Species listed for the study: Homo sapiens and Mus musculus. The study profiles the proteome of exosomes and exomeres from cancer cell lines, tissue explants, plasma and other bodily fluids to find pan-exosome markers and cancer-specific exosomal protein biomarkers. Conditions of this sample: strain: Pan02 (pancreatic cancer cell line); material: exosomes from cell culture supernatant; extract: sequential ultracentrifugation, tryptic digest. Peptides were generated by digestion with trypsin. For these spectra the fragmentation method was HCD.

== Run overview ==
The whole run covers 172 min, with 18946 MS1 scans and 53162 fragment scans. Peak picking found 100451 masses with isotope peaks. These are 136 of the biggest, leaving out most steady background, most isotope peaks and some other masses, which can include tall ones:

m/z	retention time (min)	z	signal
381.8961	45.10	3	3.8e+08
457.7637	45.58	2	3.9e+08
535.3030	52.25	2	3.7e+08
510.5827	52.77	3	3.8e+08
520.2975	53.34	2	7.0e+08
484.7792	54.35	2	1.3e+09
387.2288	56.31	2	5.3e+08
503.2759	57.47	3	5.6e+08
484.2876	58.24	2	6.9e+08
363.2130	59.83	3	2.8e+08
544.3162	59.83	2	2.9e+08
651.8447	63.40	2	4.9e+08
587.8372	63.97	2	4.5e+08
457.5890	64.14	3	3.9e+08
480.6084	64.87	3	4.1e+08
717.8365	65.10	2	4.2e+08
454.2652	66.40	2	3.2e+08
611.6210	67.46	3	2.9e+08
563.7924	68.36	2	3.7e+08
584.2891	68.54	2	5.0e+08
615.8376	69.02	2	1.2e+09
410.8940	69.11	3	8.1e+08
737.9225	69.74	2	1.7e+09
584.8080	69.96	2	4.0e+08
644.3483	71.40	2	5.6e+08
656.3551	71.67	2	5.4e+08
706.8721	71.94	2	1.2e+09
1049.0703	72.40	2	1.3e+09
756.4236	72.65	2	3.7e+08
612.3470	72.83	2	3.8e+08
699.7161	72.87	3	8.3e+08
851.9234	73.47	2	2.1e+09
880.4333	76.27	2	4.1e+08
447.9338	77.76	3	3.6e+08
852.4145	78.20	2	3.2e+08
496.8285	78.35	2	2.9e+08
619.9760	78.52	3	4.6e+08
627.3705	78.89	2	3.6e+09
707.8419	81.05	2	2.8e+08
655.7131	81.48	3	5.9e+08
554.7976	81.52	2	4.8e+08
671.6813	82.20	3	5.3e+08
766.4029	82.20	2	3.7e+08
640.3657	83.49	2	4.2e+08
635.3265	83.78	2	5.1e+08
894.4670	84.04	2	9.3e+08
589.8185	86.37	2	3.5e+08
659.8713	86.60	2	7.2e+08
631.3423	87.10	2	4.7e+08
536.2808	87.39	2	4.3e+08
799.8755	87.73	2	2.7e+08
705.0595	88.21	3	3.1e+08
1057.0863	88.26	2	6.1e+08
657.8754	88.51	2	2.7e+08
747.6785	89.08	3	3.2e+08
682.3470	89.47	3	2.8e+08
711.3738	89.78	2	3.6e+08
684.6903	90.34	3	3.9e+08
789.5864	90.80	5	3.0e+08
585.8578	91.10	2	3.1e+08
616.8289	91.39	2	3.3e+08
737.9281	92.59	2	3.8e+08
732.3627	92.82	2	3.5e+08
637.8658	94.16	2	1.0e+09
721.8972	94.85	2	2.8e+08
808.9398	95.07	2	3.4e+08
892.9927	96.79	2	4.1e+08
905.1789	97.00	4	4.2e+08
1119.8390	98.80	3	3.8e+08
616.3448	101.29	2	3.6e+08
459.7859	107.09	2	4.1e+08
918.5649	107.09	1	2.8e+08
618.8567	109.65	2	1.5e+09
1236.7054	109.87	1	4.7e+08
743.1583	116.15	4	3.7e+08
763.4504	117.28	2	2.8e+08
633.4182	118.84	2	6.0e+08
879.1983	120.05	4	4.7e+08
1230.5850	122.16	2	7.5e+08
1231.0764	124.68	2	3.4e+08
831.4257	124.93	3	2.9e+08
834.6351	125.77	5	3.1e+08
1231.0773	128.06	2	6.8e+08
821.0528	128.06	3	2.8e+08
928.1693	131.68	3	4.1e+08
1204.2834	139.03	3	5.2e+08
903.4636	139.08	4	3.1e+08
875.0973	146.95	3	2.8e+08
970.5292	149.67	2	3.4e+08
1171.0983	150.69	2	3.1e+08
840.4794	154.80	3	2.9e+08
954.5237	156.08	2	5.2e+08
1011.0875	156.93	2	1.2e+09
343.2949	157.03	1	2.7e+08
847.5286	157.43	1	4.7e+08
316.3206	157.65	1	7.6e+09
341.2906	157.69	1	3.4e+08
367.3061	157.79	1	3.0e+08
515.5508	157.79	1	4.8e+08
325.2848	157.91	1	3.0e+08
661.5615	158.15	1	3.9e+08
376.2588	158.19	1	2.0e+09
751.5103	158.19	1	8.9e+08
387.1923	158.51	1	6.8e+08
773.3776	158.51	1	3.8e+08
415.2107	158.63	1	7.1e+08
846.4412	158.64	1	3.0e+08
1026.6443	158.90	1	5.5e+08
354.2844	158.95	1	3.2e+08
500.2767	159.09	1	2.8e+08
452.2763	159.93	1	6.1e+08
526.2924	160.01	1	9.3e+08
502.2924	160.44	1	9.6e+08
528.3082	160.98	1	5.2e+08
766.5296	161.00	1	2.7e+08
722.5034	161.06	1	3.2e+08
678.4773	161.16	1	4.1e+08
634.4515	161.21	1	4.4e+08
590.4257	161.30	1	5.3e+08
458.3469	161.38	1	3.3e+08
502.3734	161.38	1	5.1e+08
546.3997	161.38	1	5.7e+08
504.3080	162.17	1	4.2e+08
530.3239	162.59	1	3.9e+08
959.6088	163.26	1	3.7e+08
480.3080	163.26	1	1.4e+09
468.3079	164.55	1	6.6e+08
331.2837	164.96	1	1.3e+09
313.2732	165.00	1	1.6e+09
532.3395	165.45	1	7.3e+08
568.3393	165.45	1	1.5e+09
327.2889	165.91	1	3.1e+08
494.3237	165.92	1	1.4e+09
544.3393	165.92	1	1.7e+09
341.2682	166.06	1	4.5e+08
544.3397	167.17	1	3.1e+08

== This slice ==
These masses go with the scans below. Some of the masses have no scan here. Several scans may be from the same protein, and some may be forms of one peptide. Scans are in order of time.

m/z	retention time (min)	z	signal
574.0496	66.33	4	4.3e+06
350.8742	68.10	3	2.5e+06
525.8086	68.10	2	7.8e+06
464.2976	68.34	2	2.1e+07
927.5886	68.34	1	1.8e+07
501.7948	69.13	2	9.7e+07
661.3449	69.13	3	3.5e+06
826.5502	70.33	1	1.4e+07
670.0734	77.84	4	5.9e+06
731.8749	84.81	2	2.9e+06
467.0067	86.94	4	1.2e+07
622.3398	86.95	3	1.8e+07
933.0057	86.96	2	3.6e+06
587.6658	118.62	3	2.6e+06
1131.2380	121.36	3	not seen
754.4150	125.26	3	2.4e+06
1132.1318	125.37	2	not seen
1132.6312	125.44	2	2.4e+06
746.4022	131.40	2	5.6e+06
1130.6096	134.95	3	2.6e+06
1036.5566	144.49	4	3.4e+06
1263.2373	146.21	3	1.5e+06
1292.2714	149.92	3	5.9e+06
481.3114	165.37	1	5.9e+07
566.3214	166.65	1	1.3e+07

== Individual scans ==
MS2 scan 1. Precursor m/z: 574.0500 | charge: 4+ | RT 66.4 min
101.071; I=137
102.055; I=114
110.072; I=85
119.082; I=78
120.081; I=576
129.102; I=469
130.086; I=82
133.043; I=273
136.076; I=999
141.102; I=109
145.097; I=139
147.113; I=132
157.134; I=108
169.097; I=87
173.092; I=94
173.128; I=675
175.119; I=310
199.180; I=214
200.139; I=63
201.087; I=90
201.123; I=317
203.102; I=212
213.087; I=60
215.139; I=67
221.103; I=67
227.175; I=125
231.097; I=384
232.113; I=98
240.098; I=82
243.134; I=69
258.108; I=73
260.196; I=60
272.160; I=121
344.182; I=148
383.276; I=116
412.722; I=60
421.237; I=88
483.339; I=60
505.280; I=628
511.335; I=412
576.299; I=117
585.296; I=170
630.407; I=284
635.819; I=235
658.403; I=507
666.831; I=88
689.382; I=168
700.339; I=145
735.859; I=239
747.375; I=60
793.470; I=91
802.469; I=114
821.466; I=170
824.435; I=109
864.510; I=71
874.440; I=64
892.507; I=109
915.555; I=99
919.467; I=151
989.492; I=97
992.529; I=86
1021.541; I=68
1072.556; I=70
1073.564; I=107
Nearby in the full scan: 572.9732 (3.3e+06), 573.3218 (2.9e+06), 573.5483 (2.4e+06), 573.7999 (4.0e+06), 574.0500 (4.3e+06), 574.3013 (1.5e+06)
Fragment ions: 101.07 = Imm-Q | 102.06 = Imm-E | 120.08 = Imm-F | 133.04 = Imm-C(cam) | 136.08 = Imm-Y | 141.10 = PA-28 internal | 169.10 = PA internal | 173.09 = AE-28 internal | 175.12 = y1 | 199.18 = LL-28 internal | 201.09 = AE internal | 203.10 = ET-28 internal | 213.09 = ET-18 internal | 227.18 = LL internal | 231.10 = ET internal | 383.28 = b3 | 412.72 = y8-17(2+) | 421.24 = y8(2+) | 483.34 = a4 | 505.28 = y10(2+) | 511.34 = b4 | 585.30 = y11(2+) | 630.41 = a5 | 635.82 = y12(2+) | 658.40 = b5 | 700.34 = y13(2+) | 735.86 = y14(2+) | 793.47 = a6 | 821.47 = b6 | 824.44 = y8-17 | 864.51 = a7 | 892.51 = b7 | 992.53 = y10-17 | 1021.54 = b8
First choice: RLLQFYAETC(+57.02)PAPERGGAVR via the M+2 peak
Confidence in the match: firm, 99%
From: Unconventional myosin-Ic (Myo1c, Q9WTI7)

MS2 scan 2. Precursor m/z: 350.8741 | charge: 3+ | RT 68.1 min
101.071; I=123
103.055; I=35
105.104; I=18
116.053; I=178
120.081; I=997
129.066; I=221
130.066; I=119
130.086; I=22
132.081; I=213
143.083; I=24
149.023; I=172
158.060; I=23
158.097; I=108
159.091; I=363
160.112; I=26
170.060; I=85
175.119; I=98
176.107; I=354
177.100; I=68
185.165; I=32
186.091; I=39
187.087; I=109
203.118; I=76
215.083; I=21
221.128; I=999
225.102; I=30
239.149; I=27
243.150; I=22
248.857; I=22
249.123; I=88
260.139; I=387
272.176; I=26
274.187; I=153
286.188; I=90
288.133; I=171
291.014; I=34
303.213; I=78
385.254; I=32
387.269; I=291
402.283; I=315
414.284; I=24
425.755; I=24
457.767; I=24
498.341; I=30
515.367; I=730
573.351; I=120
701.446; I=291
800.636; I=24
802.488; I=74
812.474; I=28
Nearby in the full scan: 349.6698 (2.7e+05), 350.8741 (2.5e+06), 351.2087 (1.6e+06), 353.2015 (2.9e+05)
Fragment ions: 120.08 = Imm-F | 130.09 = y1-17 | 159.09 = Imm-W | 221.13 = a2 | 249.12 = b2 | 260.14 = TW-28 internal | 286.19 = y2-17 | 288.13 = TW internal | 303.21 = y2 | 385.25 = y3-17 | 402.28 = y3 | 498.34 = y4-17 | 515.37 = y4 | 701.45 = y5 | 802.49 = y6
First choice: TFTWLVRK
Confidence in the match: firm, 99%
From: Unconventional myosin-Ic (Myo1c, Q9WTI7)

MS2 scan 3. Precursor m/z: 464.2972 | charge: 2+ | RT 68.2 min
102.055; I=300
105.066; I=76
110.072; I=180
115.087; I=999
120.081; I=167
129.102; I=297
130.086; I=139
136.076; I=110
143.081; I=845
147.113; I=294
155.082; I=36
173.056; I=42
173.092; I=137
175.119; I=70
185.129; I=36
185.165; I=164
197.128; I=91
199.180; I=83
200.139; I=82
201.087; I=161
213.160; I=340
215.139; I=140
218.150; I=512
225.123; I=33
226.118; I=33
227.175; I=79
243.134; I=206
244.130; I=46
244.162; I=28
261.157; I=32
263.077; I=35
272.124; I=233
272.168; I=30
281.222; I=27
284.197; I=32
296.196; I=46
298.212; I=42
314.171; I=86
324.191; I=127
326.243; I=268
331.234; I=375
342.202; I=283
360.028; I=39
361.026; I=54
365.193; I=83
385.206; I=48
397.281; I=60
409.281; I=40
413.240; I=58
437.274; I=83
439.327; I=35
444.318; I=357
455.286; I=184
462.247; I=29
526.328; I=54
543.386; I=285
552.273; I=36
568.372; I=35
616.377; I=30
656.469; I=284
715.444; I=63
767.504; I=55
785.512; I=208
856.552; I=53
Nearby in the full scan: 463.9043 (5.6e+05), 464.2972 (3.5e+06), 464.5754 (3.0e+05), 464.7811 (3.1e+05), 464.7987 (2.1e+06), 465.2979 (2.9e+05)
Fragment ions: 102.06 = a1 | 129.10 = y1-18 | 130.09 = y1-17 | 147.11 = y1 | 215.14 = a2 | 225.12 = b2-18 | 243.13 = b2 | 284.20 = AVI internal | 298.21 = IAL internal | 314.17 = b3 | 331.23 = y3 | 385.21 = b4 | 397.28 = VIAL internal | 444.32 = y4 | 543.39 = y5
First choice: ELAAVIALK
Confidence in the match: good, 90%
Other contenders: ELAAVILAK, speculative, 10%
Two adjacent residues could be the other way round.
From: Rap guanine nucleotide exchange factor 5 (Rapgef5, Q8C0Q9)

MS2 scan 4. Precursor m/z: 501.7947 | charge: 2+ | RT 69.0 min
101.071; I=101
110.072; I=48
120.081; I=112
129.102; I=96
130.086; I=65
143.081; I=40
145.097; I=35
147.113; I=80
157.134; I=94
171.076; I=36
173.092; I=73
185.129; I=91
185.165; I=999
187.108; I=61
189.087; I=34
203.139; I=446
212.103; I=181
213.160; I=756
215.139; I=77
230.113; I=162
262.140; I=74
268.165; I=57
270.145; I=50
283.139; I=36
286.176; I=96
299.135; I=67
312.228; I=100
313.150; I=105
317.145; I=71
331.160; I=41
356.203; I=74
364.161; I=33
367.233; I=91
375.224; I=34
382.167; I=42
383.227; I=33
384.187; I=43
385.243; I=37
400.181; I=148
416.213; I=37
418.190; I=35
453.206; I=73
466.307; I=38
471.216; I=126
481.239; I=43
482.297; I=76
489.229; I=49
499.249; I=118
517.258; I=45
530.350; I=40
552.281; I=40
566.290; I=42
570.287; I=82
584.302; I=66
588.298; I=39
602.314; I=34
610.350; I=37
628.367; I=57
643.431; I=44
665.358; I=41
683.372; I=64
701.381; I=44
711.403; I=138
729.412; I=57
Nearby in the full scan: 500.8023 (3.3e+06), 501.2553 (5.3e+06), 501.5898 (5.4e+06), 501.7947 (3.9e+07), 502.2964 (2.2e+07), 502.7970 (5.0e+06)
Fragment ions: 101.07 = Imm-Q | 145.10 = TA-28 internal | 171.08 = ST-18 internal | 173.09 = TA internal | 185.13 = y2-18 | 185.17 = a2 | 187.11 = VS internal | 189.09 = ST internal | 203.14 = y2 | 212.10 = TQ-18 internal | 213.16 = b2 | 230.11 = TQ internal | 268.17 = VVS-18 internal | 286.18 = VVS internal | 299.14 = STQ-18 internal | 312.23 = b3 | 313.15 = TQT-18 internal | 317.15 = STQ internal | 331.16 = TQT internal | 375.22 = y4 | 416.21 = VSTQ internal | 418.19 = STQT internal | 482.30 = b5-18 | 610.35 = b6-18 | 628.37 = b6 | 711.40 = b7-18 | 729.41 = b7
First choice: LVVSTQTALA
Confidence in the match: speculative, 35%
Other contenders: KD(+57.02)ITILDK, speculative, 10%; (+57.02)-KDITILDK, speculative, 5%; K(+57.02)DITILDK, speculative, 5%

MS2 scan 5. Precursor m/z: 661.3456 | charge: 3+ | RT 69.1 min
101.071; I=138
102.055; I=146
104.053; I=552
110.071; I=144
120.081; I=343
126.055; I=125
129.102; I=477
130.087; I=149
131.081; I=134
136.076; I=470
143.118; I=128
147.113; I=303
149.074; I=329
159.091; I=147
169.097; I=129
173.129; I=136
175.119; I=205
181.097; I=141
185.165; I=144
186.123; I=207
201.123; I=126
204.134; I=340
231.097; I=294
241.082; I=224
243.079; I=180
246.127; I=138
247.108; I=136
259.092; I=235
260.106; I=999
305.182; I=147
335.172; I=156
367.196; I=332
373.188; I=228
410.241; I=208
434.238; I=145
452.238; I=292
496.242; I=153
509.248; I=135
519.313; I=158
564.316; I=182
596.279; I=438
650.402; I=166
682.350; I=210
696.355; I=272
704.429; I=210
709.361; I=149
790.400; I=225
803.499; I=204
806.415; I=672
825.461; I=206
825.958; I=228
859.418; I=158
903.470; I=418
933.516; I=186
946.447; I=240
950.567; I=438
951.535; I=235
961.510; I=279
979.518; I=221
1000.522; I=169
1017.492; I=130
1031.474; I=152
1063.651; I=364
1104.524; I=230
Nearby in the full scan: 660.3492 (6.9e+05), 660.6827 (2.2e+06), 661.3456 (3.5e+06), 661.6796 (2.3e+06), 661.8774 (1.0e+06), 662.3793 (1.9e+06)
Fragment ions: 101.07 = a1 | 102.06 = Imm-E | 129.10 = y1-18 | 130.09 = y1-17 | 136.08 = Imm-Y | 147.11 = y1 | 186.12 = y2-18 | 204.13 = y2 | 367.20 = y3 | 410.24 = b4-17 | 496.24 = y4 | 509.25 = y9(2+) | 564.32 = b6-17 | 696.36 = y6 | 859.42 = y7 | 946.45 = y8 | 1017.49 = y9 | 1104.52 = y10
First choice: QGKLPGPTVSASYSLEYGK
Confidence in the match: firm, 99%
From: Adenine phosphoribosyltransferase (Aprt, P08030)

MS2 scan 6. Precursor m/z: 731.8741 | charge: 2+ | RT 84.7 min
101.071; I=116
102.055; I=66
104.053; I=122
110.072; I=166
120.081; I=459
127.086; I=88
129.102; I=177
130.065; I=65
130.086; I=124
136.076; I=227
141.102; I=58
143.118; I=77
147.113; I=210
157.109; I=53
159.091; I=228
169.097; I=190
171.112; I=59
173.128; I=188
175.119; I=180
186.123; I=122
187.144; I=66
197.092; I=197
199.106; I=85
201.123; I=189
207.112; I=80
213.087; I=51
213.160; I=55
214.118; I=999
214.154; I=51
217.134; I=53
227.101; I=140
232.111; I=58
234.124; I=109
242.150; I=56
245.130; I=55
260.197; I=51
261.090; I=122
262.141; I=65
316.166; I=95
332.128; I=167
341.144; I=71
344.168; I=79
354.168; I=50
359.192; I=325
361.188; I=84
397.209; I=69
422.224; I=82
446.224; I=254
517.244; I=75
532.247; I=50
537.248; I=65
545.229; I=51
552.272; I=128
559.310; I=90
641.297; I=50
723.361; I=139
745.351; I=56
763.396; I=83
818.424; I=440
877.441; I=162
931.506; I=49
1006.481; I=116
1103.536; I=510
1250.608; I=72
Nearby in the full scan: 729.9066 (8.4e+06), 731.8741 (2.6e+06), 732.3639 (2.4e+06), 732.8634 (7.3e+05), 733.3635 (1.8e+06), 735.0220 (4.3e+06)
Fragment ions: 101.07 = Imm-Q | 157.11 = y1-18 | 159.09 = Imm-W | 175.12 = y1 | 344.17 = y2-17 | 723.36 = p-17(2+) | 745.35 = y5-17
First choice: RSAIC(+57.02)IQSWWR
Confidence in the match: tentative, 60%
From: Unconventional myosin-Ic (Myo1c, Q9WTI7), if the peptide is right

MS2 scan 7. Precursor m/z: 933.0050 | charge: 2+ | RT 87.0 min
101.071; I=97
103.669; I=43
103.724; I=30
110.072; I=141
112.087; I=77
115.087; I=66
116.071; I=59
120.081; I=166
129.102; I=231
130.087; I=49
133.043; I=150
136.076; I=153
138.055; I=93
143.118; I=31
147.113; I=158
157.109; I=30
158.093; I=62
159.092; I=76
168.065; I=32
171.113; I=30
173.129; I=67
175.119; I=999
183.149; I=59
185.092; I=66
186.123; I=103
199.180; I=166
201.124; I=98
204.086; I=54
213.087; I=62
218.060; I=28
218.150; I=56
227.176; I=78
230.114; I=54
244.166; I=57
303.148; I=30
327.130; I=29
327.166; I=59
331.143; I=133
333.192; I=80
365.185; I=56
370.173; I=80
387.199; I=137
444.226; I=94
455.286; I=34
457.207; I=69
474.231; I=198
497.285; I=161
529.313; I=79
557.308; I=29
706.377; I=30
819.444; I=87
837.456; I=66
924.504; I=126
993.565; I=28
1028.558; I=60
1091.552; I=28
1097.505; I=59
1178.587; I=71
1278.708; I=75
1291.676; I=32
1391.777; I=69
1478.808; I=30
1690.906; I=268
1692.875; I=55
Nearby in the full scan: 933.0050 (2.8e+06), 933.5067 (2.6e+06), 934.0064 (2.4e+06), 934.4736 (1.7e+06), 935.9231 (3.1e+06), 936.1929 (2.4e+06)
Fragment ions: 110.07 = Imm-H | 112.09 = Imm-R-17 | 133.04 = Imm-C(cam) | 143.12 = GL-28 internal | 157.11 = y1-18 | 158.09 = y1-17 | 171.11 = GL internal | 173.13 = LS-28 internal | 175.12 = y1 | 185.09 = SP internal | 199.18 = a2 | 201.12 = LS internal | 213.09 = PD internal | 218.06 = C(+57.02)G internal | 227.18 = b2 | 331.14 = LC(+57.02)G internal | 370.17 = y3-17 | 387.20 = b3 | 444.23 = b4 | 457.21 = y4-17 | 474.23 = y4 | 497.29 = y8(2+) | 529.31 = a5 | 557.31 = b5 | 706.38 = y6-18 | 819.44 = y7-18 | 837.46 = y7 | 924.50 = p-17(2+) | 993.57 = y8 | 1028.56 = b9 | 1091.55 = y9-17 | 1178.59 = y10-17 | 1278.71 = b11 | 1291.68 = y11-17 | 1391.78 = b12 | 1478.81 = b13 | 1690.91 = b15
First choice: LLC(+57.02)GLLSDRLHISPDR
Confidence in the match: firm, 99%
From: Macrophage migration inhibitory factor (Mif, P34884)

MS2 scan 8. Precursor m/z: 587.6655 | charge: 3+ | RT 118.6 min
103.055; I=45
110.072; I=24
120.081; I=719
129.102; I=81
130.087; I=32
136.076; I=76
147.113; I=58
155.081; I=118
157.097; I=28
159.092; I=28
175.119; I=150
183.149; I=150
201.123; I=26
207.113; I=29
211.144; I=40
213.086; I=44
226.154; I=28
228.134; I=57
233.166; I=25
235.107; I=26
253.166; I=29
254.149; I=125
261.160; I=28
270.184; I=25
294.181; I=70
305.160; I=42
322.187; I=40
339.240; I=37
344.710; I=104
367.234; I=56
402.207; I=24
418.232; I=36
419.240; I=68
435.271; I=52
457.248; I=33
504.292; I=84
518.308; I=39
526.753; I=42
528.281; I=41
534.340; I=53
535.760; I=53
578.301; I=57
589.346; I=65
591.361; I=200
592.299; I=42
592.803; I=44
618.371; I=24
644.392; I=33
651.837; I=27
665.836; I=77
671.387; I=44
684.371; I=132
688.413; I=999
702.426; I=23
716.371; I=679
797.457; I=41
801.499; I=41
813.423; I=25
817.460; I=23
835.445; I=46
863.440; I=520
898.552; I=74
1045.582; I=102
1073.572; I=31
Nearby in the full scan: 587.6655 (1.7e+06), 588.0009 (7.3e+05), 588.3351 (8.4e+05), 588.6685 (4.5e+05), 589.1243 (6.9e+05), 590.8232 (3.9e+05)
Fragment ions: 120.08 = Imm-F | 129.10 = GV-28 internal | 155.08 = PG internal | 157.10 = GV internal | 175.12 = y1 | 183.15 = PI-28 internal | 207.11 = SF-28 internal | 211.14 = PI internal | 213.09 = PD internal | 233.17 = LF-28 internal | 235.11 = SF internal | 253.17 = b2-17 | 254.15 = PGV internal | 261.16 = LF internal | 305.16 = y2-17 | 322.19 = y2 | 344.71 = y6(2+) | 367.23 = IPGV internal | 435.27 = y3 | 504.29 = b4 | 528.28 = b9-18(2+) | 534.34 = y4 | 591.36 = y5 | 671.39 = y6-17 | 688.41 = y6 | 716.37 = b6 | 801.50 = y7 | 835.45 = a7 | 863.44 = b7 | 898.55 = y8 | 1045.58 = a9 | 1073.57 = b9
First choice: IRSFPDFPIPGVLFR
Confidence in the match: firm, 99%
From: Adenine phosphoribosyltransferase (Aprt, P08030)

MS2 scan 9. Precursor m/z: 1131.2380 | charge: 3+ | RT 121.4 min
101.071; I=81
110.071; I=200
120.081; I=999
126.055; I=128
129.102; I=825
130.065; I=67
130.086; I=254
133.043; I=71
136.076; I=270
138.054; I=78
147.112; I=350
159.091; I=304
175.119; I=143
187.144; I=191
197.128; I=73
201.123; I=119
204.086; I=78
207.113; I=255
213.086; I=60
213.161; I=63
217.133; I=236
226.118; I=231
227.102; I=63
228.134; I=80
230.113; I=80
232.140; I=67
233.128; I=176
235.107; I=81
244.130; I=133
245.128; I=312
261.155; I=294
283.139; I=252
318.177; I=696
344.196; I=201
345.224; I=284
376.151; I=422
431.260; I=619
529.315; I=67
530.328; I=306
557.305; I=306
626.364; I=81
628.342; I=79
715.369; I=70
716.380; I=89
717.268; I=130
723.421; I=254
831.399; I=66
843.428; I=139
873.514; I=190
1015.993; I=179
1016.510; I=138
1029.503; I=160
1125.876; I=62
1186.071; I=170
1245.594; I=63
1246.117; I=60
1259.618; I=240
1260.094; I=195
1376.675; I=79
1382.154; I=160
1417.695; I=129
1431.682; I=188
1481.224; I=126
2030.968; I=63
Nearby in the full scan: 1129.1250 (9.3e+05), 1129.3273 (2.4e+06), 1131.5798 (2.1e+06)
Fragment ions: 101.07 = Imm-Q | 120.08 = Imm-F | 129.10 = y1-18 | 130.09 = y1-17 | 147.11 = y1 | 159.09 = Imm-W | 187.14 = a2 | 197.13 = b2-18 | 213.09 = DP internal | 213.16 = VL internal | 217.13 = FP-28 internal | 227.10 = PE internal | 244.13 = y2-17 | 245.13 = FP internal | 261.16 = y2 | 318.18 = y3 | 344.20 = PFV internal | 431.26 = y4 | 530.33 = y5 | 873.51 = y8 | 1015.99 = b17(2+) | 1245.59 = b10-18 | 1260.09 = b21(2+) | 1376.68 = b11 | 1382.15 = b23(2+) | 1431.68 = b24(2+) | 1481.22 = b25(2+) | 2030.97 = b17
First choice: TLDSWRDEFLIQASPRDPEN(+0.98)FPFVVLGNK
Confidence in the match: tentative, 60%
From: Ras-related protein Rab-7a (Rab7a, P51150), if the peptide is right

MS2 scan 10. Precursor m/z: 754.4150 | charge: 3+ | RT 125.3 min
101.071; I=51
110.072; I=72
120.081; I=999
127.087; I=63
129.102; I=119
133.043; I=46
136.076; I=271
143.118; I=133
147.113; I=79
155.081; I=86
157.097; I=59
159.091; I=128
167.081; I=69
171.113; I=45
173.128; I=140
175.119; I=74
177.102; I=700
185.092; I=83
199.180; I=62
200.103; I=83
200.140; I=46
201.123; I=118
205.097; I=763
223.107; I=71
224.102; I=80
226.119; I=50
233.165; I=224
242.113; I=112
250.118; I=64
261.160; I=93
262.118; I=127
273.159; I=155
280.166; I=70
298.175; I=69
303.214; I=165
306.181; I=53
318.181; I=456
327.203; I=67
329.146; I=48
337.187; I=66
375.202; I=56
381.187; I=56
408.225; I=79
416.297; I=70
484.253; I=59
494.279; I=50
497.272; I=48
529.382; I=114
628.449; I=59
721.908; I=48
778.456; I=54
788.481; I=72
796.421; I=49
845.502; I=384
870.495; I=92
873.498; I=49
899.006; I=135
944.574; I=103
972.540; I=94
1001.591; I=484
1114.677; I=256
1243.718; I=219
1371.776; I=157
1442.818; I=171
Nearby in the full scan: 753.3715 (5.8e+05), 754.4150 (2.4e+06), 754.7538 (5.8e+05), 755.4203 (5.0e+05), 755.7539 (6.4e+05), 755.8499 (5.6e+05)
Fragment ions: 101.07 = Imm-Q | 120.08 = Imm-F | 127.09 = GP-28 internal | 129.10 = y1-18 | 133.04 = Imm-C(cam) | 143.12 = LG-28 internal | 147.11 = y1 | 155.08 = GP internal | 157.10 = GV internal | 167.08 = PS-18 internal | 171.11 = LG internal | 173.13 = SL-28 internal | 177.10 = a2 | 185.09 = PS internal | 200.10 = AQ internal | 200.14 = y3-17(2+) | 201.12 = SL internal | 205.10 = b2 | 224.10 = GPS-18 internal | 233.17 = FL-28 internal | 242.11 = GPS internal | 261.16 = FL internal | 280.17 = PSL-18 internal | 298.18 = PSL internal | 303.21 = y2 | 318.18 = b3 | 327.20 = LGVG internal | 329.15 = AQE internal | 408.23 = FLF internal | 416.30 = y3 | 497.27 = PSLAQ internal | 529.38 = y4 | 628.45 = y5 | 721.91 = y13(2+) | 778.46 = y14(2+) | 788.48 = y6 | 845.50 = y7 | 870.50 = y16(2+) | 899.01 = y17(2+) | 944.57 = y8 | 972.54 = y18(2+) | 1001.59 = y9 | 1114.68 = y10 | 1243.72 = y11 | 1371.78 = y12 | 1442.82 = y13
First choice: GFLFGPSLAQELGVGC(+57.02)VLIRK
Confidence in the match: good, 90%
From: Adenine phosphoribosyltransferase (Aprt, P08030)

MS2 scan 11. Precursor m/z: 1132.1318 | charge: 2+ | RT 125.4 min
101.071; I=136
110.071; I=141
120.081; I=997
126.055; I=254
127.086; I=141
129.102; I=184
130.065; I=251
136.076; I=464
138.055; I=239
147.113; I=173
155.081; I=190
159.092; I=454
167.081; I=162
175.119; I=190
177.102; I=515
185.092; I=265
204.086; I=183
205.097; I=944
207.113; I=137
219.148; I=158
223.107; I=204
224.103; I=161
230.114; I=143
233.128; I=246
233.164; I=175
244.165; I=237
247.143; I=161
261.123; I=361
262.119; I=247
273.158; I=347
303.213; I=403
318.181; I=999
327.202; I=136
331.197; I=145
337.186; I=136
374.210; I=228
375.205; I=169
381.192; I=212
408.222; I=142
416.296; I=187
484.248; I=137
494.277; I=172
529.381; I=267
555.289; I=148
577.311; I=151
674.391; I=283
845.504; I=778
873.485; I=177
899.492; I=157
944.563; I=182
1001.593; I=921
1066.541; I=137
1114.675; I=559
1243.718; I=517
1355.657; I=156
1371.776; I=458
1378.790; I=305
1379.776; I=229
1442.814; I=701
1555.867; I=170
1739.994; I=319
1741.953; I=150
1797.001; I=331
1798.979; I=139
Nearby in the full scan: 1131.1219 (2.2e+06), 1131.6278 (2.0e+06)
Fragment ions: 101.07 = Imm-Q | 120.08 = Imm-F | 127.09 = GP-28 internal | 129.10 = y1-18 | 147.11 = y1 | 155.08 = GP internal | 167.08 = PS-18 internal | 177.10 = a2 | 185.09 = PS internal | 205.10 = b2 | 303.21 = y2 | 318.18 = b3 | 327.20 = LGVG internal | 416.30 = y3 | 529.38 = y4 | 845.50 = y7 | 944.56 = y8 | 1001.59 = y9 | 1114.68 = y10 | 1243.72 = y11 | 1371.78 = y12 | 1442.81 = y13 | 1739.99 = y16 | 1797.00 = y17
First choice: GFLFGPSLAQELGVGC(+57.02)VLIRK via the M+2 peak
Confidence in the match: firm, 99%
From: Adenine phosphoribosyltransferase (Aprt, P08030)

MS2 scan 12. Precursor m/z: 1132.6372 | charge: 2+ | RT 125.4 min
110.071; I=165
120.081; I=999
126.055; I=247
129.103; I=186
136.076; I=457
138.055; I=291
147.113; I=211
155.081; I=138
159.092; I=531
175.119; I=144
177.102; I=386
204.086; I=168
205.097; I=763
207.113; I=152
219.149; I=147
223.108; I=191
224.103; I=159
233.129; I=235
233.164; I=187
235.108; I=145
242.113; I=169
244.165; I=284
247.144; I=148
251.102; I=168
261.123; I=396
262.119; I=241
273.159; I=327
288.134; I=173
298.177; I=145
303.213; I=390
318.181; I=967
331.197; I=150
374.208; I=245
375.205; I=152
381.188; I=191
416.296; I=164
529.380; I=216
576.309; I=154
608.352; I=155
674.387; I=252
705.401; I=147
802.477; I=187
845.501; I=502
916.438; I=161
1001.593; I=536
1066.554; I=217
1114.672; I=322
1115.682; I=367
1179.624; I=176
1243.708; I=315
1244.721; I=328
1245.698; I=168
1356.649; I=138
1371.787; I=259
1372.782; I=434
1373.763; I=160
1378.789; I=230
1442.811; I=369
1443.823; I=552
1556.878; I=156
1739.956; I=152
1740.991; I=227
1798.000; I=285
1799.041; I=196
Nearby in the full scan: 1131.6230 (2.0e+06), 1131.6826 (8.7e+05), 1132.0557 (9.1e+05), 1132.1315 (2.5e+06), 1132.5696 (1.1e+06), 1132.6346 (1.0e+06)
Fragment ions: 120.08 = Imm-F | 129.10 = y1-18 | 147.11 = y1 | 177.10 = a2 | 205.10 = b2 | 224.10 = GPS-18 internal | 242.11 = GPS internal | 298.18 = PSL internal | 303.21 = y2 | 318.18 = b3 | 416.30 = y3 | 529.38 = y4 | 845.50 = y7 | 1001.59 = y9 | 1114.67 = y10 | 1115.68 = y10 13C | 1243.71 = y11 | 1244.72 = y11 13C | 1371.79 = y12 | 1372.78 = y12 13C | 1442.81 = y13 | 1443.82 = y13 13C | 1739.96 = y16
First choice: GFLFGPSLAQELGVGC(+57.02)VLIRK via the M+3 peak
Confidence in the match: firm, 98%
From: Adenine phosphoribosyltransferase (Aprt, P08030)

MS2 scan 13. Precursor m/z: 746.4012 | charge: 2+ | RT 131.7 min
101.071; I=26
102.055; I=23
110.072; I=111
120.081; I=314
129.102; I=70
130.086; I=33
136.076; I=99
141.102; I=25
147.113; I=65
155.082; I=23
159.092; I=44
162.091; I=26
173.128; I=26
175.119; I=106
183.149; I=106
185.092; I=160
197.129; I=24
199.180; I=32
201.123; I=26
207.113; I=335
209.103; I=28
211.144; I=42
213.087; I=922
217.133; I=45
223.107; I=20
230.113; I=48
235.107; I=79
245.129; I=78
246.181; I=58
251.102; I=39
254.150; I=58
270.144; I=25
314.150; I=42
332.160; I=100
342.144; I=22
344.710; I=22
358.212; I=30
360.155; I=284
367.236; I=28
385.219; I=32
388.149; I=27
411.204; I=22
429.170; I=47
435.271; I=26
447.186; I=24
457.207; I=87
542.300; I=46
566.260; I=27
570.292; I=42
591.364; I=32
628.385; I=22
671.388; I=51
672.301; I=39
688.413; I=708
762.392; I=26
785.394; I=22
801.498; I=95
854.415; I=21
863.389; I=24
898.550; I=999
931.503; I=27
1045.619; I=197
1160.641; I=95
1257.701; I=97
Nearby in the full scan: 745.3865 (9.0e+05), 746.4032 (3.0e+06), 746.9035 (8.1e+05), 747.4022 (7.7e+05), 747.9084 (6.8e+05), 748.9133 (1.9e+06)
Relative to scan 8, this peptide measures about 269.19 Da lighter. The peaks in common include that scan's y1, y3, y5, y6, y6(2+), y7 and y8. Moved by the same mass: that scan's b4 to 235.11 (b2 here), b6 to 447.19 (b4 here).
Fragment ions: 120.08 = Imm-F | 155.08 = PG internal | 175.12 = y1 | 183.15 = PI-28 internal | 185.09 = PD-28 internal | 207.11 = a2 | 211.14 = PI internal | 213.09 = PD internal | 217.13 = FP-28 internal | 235.11 = b2 | 245.13 = FP internal | 254.15 = PGV internal | 314.15 = b3-18 | 332.16 = b3 | 344.71 = y6(2+) | 358.21 = FPI internal | 360.16 = FPD internal | 367.24 = IPGV internal | 435.27 = y3 | 447.19 = b4 | 457.21 = PDFP internal | 570.29 = PDFPI internal | 591.36 = y5 | 671.39 = y6-17 | 688.41 = y6 | 801.50 = y7 | 898.55 = y8 | 1045.62 = y9 | 1160.64 = y10 | 1257.70 = y11
First choice: SFPDFPIPGVLFR
Confidence in the match: firm, 99%
From: Adenine phosphoribosyltransferase (Aprt, P08030)

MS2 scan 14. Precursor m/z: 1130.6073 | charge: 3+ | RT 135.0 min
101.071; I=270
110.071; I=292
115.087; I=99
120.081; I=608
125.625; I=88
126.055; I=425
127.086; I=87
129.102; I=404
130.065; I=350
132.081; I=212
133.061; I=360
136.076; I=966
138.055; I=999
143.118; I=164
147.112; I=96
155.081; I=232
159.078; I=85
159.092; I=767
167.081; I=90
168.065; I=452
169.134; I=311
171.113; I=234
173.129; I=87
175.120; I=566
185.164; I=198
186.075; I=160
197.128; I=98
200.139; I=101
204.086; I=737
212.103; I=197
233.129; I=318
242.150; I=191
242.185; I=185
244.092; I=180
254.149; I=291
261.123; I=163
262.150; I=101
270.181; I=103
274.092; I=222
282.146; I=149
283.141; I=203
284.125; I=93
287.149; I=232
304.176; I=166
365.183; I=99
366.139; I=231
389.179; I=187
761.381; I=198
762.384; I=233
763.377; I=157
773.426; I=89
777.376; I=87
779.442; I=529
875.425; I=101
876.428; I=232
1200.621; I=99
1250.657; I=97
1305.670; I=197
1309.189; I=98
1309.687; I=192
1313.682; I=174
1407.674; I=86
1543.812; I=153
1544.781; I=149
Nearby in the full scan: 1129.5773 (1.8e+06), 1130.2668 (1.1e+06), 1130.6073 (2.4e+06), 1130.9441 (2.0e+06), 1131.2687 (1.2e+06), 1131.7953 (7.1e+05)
Fragment ions: 101.07 = Imm-Q | 120.08 = Imm-F | 136.08 = Imm-Y | 175.12 = y1 | 254.15 = GPV internal | 262.15 = y2 | 287.15 = b2-17 | 304.18 = b2 | 773.43 = b6 | 779.44 = y6 | 1200.62 = b9 | 1305.67 = b22(2+) | 1313.68 = b10 | 1407.67 = y11-17
First choice: FRENLIYTYIGPVLVSVNPYRDLQIYSR via the M+1 peak
Confidence in the match: good, 90%
From: Unconventional myosin-Ic (Myo1c, Q9WTI7)

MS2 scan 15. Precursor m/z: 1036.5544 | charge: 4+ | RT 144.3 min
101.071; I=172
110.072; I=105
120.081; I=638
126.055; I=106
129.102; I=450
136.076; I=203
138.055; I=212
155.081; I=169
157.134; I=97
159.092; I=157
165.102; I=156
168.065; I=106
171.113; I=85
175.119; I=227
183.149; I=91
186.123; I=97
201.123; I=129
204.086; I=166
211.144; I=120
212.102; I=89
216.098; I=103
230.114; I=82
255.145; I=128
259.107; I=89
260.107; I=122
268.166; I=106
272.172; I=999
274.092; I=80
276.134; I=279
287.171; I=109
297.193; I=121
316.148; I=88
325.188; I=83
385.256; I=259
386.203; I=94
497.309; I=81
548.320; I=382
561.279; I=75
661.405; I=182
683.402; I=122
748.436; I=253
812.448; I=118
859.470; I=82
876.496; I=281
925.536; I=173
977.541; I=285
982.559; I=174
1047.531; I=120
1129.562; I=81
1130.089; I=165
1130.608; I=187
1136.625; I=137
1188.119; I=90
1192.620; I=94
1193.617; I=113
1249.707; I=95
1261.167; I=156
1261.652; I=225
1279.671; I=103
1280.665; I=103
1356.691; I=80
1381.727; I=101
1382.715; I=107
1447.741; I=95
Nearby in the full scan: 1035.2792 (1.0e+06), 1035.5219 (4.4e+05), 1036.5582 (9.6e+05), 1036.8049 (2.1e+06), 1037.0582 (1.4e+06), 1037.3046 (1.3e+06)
Fragment ions: 101.07 = Imm-Q | 120.08 = Imm-F | 136.08 = Imm-Y | 155.08 = GP internal | 171.11 = LG internal | 175.12 = y1 | 183.15 = PL-28 internal | 186.12 = GK internal | 201.12 = LS internal | 211.14 = PL internal | 212.10 = GPG internal | 216.10 = QS internal | 230.11 = TQ internal | 255.15 = y2-17 | 260.11 = MGA internal | 268.17 = LGP internal | 272.17 = y2 | 287.17 = b3 | 316.15 = SVE internal | 325.19 = LGPG internal | 385.26 = y3 | 497.31 = b5 | 548.32 = y4 | 661.41 = y5 | 748.44 = y6 | 812.45 = b8 | 859.47 = y7-17 | 876.50 = y7 | 925.54 = b9 | 977.54 = y8 | 982.56 = b10 | 1130.61 = y20(2+) | 1136.63 = b12 | 1188.12 = y21(2+) | 1193.62 = y10 | 1249.71 = b13 | 1261.65 = y22(2+) | 1381.73 = p(3+) | 1447.74 = y26(2+)
First choice: TGKPLSVELGPGIMGAIFDGIQRPLSDISSQ(+0.98)TQSIYIPR
Confidence in the match: speculative, 35%
Other contenders: TGKPLSVELGPGIMGAIFDGIQRPLSDISSQTQSIYIPR via the M+1 peak, speculative, 30%; TGKPLSVELGPGIMGAIFDGIQ(+0.98)RPLSDISSQTQSIYIPR, speculative, 25%
From: V-type proton ATPase catalytic subunit A (Atp6v1a, P50516)

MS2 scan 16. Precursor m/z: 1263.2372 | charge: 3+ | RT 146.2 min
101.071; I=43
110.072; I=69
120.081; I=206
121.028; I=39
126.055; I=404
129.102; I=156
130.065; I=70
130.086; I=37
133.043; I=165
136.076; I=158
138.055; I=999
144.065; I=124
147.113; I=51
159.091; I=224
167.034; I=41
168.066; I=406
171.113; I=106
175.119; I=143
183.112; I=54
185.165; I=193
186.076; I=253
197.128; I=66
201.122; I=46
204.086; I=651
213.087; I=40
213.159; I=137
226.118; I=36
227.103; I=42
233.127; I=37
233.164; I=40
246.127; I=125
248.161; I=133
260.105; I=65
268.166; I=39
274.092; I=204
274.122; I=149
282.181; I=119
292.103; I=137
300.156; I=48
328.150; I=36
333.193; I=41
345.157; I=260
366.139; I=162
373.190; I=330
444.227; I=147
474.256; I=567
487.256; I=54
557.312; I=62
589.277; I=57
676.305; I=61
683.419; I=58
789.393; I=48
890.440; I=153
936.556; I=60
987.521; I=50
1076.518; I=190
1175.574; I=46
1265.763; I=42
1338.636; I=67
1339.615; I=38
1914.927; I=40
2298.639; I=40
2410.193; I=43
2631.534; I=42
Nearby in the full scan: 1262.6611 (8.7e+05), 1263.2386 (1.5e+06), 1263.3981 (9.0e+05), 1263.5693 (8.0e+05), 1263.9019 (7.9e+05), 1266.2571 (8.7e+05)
Fragment ions: 110.07 = Imm-H | 120.08 = Imm-F | 129.10 = y1-18 | 130.09 = y1-17 | 133.04 = Imm-C(cam) | 136.08 = Imm-Y | 147.11 = y1 | 159.09 = Imm-W | 185.17 = a2 | 213.16 = b2 | 248.16 = y2 | 328.15 = PET internal | 345.16 = C(+57.02)LA internal | 373.19 = b3 | 444.23 = VC(+57.02)LA internal | 474.26 = y4 | 557.31 = b5 | 589.28 = y5 | 676.31 = y6 | 789.39 = y7 | 890.44 = y8 | 1076.52 = y9 | 1175.57 = y10 | 1338.64 = y11
First choice: IVC(+57.02)LAWSPDNEHFASGGMDMMVYVWTLSDPETK via the M+1 peak
Confidence in the match: good, 85%
From: WD repeat-containing protein 1 (Wdr1, O88342)

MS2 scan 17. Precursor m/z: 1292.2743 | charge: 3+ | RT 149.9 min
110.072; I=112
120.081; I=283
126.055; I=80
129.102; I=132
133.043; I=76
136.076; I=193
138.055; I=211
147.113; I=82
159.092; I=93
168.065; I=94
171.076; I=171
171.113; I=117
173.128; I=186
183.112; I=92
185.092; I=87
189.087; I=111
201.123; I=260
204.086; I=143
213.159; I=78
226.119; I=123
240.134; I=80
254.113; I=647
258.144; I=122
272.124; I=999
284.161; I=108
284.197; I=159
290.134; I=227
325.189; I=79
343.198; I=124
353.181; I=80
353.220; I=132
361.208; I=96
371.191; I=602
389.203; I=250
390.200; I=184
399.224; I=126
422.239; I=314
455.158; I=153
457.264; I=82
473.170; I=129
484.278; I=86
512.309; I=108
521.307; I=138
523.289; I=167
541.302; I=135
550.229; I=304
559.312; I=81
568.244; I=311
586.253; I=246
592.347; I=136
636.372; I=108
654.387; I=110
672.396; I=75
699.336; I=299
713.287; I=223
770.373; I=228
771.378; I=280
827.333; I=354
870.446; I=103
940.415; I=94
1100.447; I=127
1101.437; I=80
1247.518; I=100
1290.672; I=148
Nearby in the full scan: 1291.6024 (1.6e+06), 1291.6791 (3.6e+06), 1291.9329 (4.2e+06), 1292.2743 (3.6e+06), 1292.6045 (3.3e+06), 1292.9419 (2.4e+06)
Fragment ions: 110.07 = Imm-H | 120.08 = Imm-F | 129.10 = y1-18 | 133.04 = Imm-C(cam) | 136.08 = Imm-Y | 147.11 = y1 | 171.08 = b2-18 | 171.11 = LG internal | 173.13 = TV-28 internal | 183.11 = TV-18 internal | 189.09 = b2 | 201.12 = TV internal | 213.16 = VL internal | 258.14 = y2-18 | 272.12 = b3-18 | 284.20 = LGL internal | 290.13 = b3 | 361.21 = a4 | 371.19 = b4-18 | 389.20 = b4 | 390.20 = y3 | 399.22 = GLLD internal | 484.28 = b5-18 | 541.30 = b6-18 | 550.23 = y4 | 559.31 = b6 | 654.39 = b7-18 | 672.40 = b7 | 713.29 = y5 | 827.33 = y6 | 940.42 = y7 | 1100.45 = y8 | 1247.52 = y9
First choice: STTVLGLLDIYGFEVFQHNSFEQFC(+57.02)INYC(+57.02)NEK via the M+2 peak
Confidence in the match: good, 85%
From: Unconventional myosin-Ic (Myo1c, Q9WTI7)

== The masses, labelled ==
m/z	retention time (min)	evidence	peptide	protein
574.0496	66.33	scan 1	RLLQFYAETC(+57.02)PAPERGGAVR via the M+2 peak	Myo1c
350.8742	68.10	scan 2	TFTWLVRK	Myo1c
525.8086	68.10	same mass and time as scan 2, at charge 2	TFTWLVRK	Myo1c
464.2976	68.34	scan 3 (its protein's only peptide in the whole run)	ELAAVIALK	Rapgef5 (rests on one peptide)
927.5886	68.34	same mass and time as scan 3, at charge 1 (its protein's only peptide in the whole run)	ELAAVIALK	Rapgef5 (rests on one peptide)
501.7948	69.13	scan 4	LVVSTQTALA (only a guess)	-
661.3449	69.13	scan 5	QGKLPGPTVSASYSLEYGK	Aprt
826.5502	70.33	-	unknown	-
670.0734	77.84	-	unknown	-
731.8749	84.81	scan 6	RSAIC(+57.02)IQSWWR (uncertain)	Myo1c, if the peptide is right
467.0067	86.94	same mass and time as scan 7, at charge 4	LLC(+57.02)GLLSDRLHISPDR	Mif
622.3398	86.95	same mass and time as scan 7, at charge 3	LLC(+57.02)GLLSDRLHISPDR	Mif
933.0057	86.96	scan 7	LLC(+57.02)GLLSDRLHISPDR	Mif
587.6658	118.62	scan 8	IRSFPDFPIPGVLFR	Aprt
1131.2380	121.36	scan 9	TLDSWRDEFLIQASPRDPEN(+0.98)FPFVVLGNK (uncertain)	Rab7a, if the peptide is right
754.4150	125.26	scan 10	GFLFGPSLAQELGVGC(+57.02)VLIRK	Aprt
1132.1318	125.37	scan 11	GFLFGPSLAQELGVGC(+57.02)VLIRK via the M+2 peak	Aprt
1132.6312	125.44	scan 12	GFLFGPSLAQELGVGC(+57.02)VLIRK via the M+3 peak	Aprt
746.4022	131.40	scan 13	SFPDFPIPGVLFR	Aprt
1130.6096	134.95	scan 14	FRENLIYTYIGPVLVSVNPYRDLQIYSR via the M+1 peak	Myo1c
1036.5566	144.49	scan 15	TGKPLSVELGPGIMGAIFDGIQRPLSDISSQ(+0.98)TQSIYIPR (modification uncertain)	Atp6v1a
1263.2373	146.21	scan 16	IVC(+57.02)LAWSPDNEHFASGGMDMMVYVWTLSDPETK via the M+1 peak	Wdr1
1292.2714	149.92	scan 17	STTVLGLLDIYGFEVFQHNSFEQFC(+57.02)INYC(+57.02)NEK via the M+2 peak	Myo1c
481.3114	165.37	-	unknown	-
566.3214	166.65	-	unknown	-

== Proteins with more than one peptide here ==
- Scans 1, 2, 14 and 17: 4 peptides of Unconventional myosin-Ic (Myo1c, Q9WTI7). These scans cover residues 71-98, 152-171, 389-396 and 413-444 of its 1063 residues. Scan 6 may belong here too.
- Scans 5, 8, 10, 11, 12 and 13: 4 peptides of Adenine phosphoribosyltransferase (Aprt, P08030). These scans cover residues 13-27 and 68-107 of its 180 residues.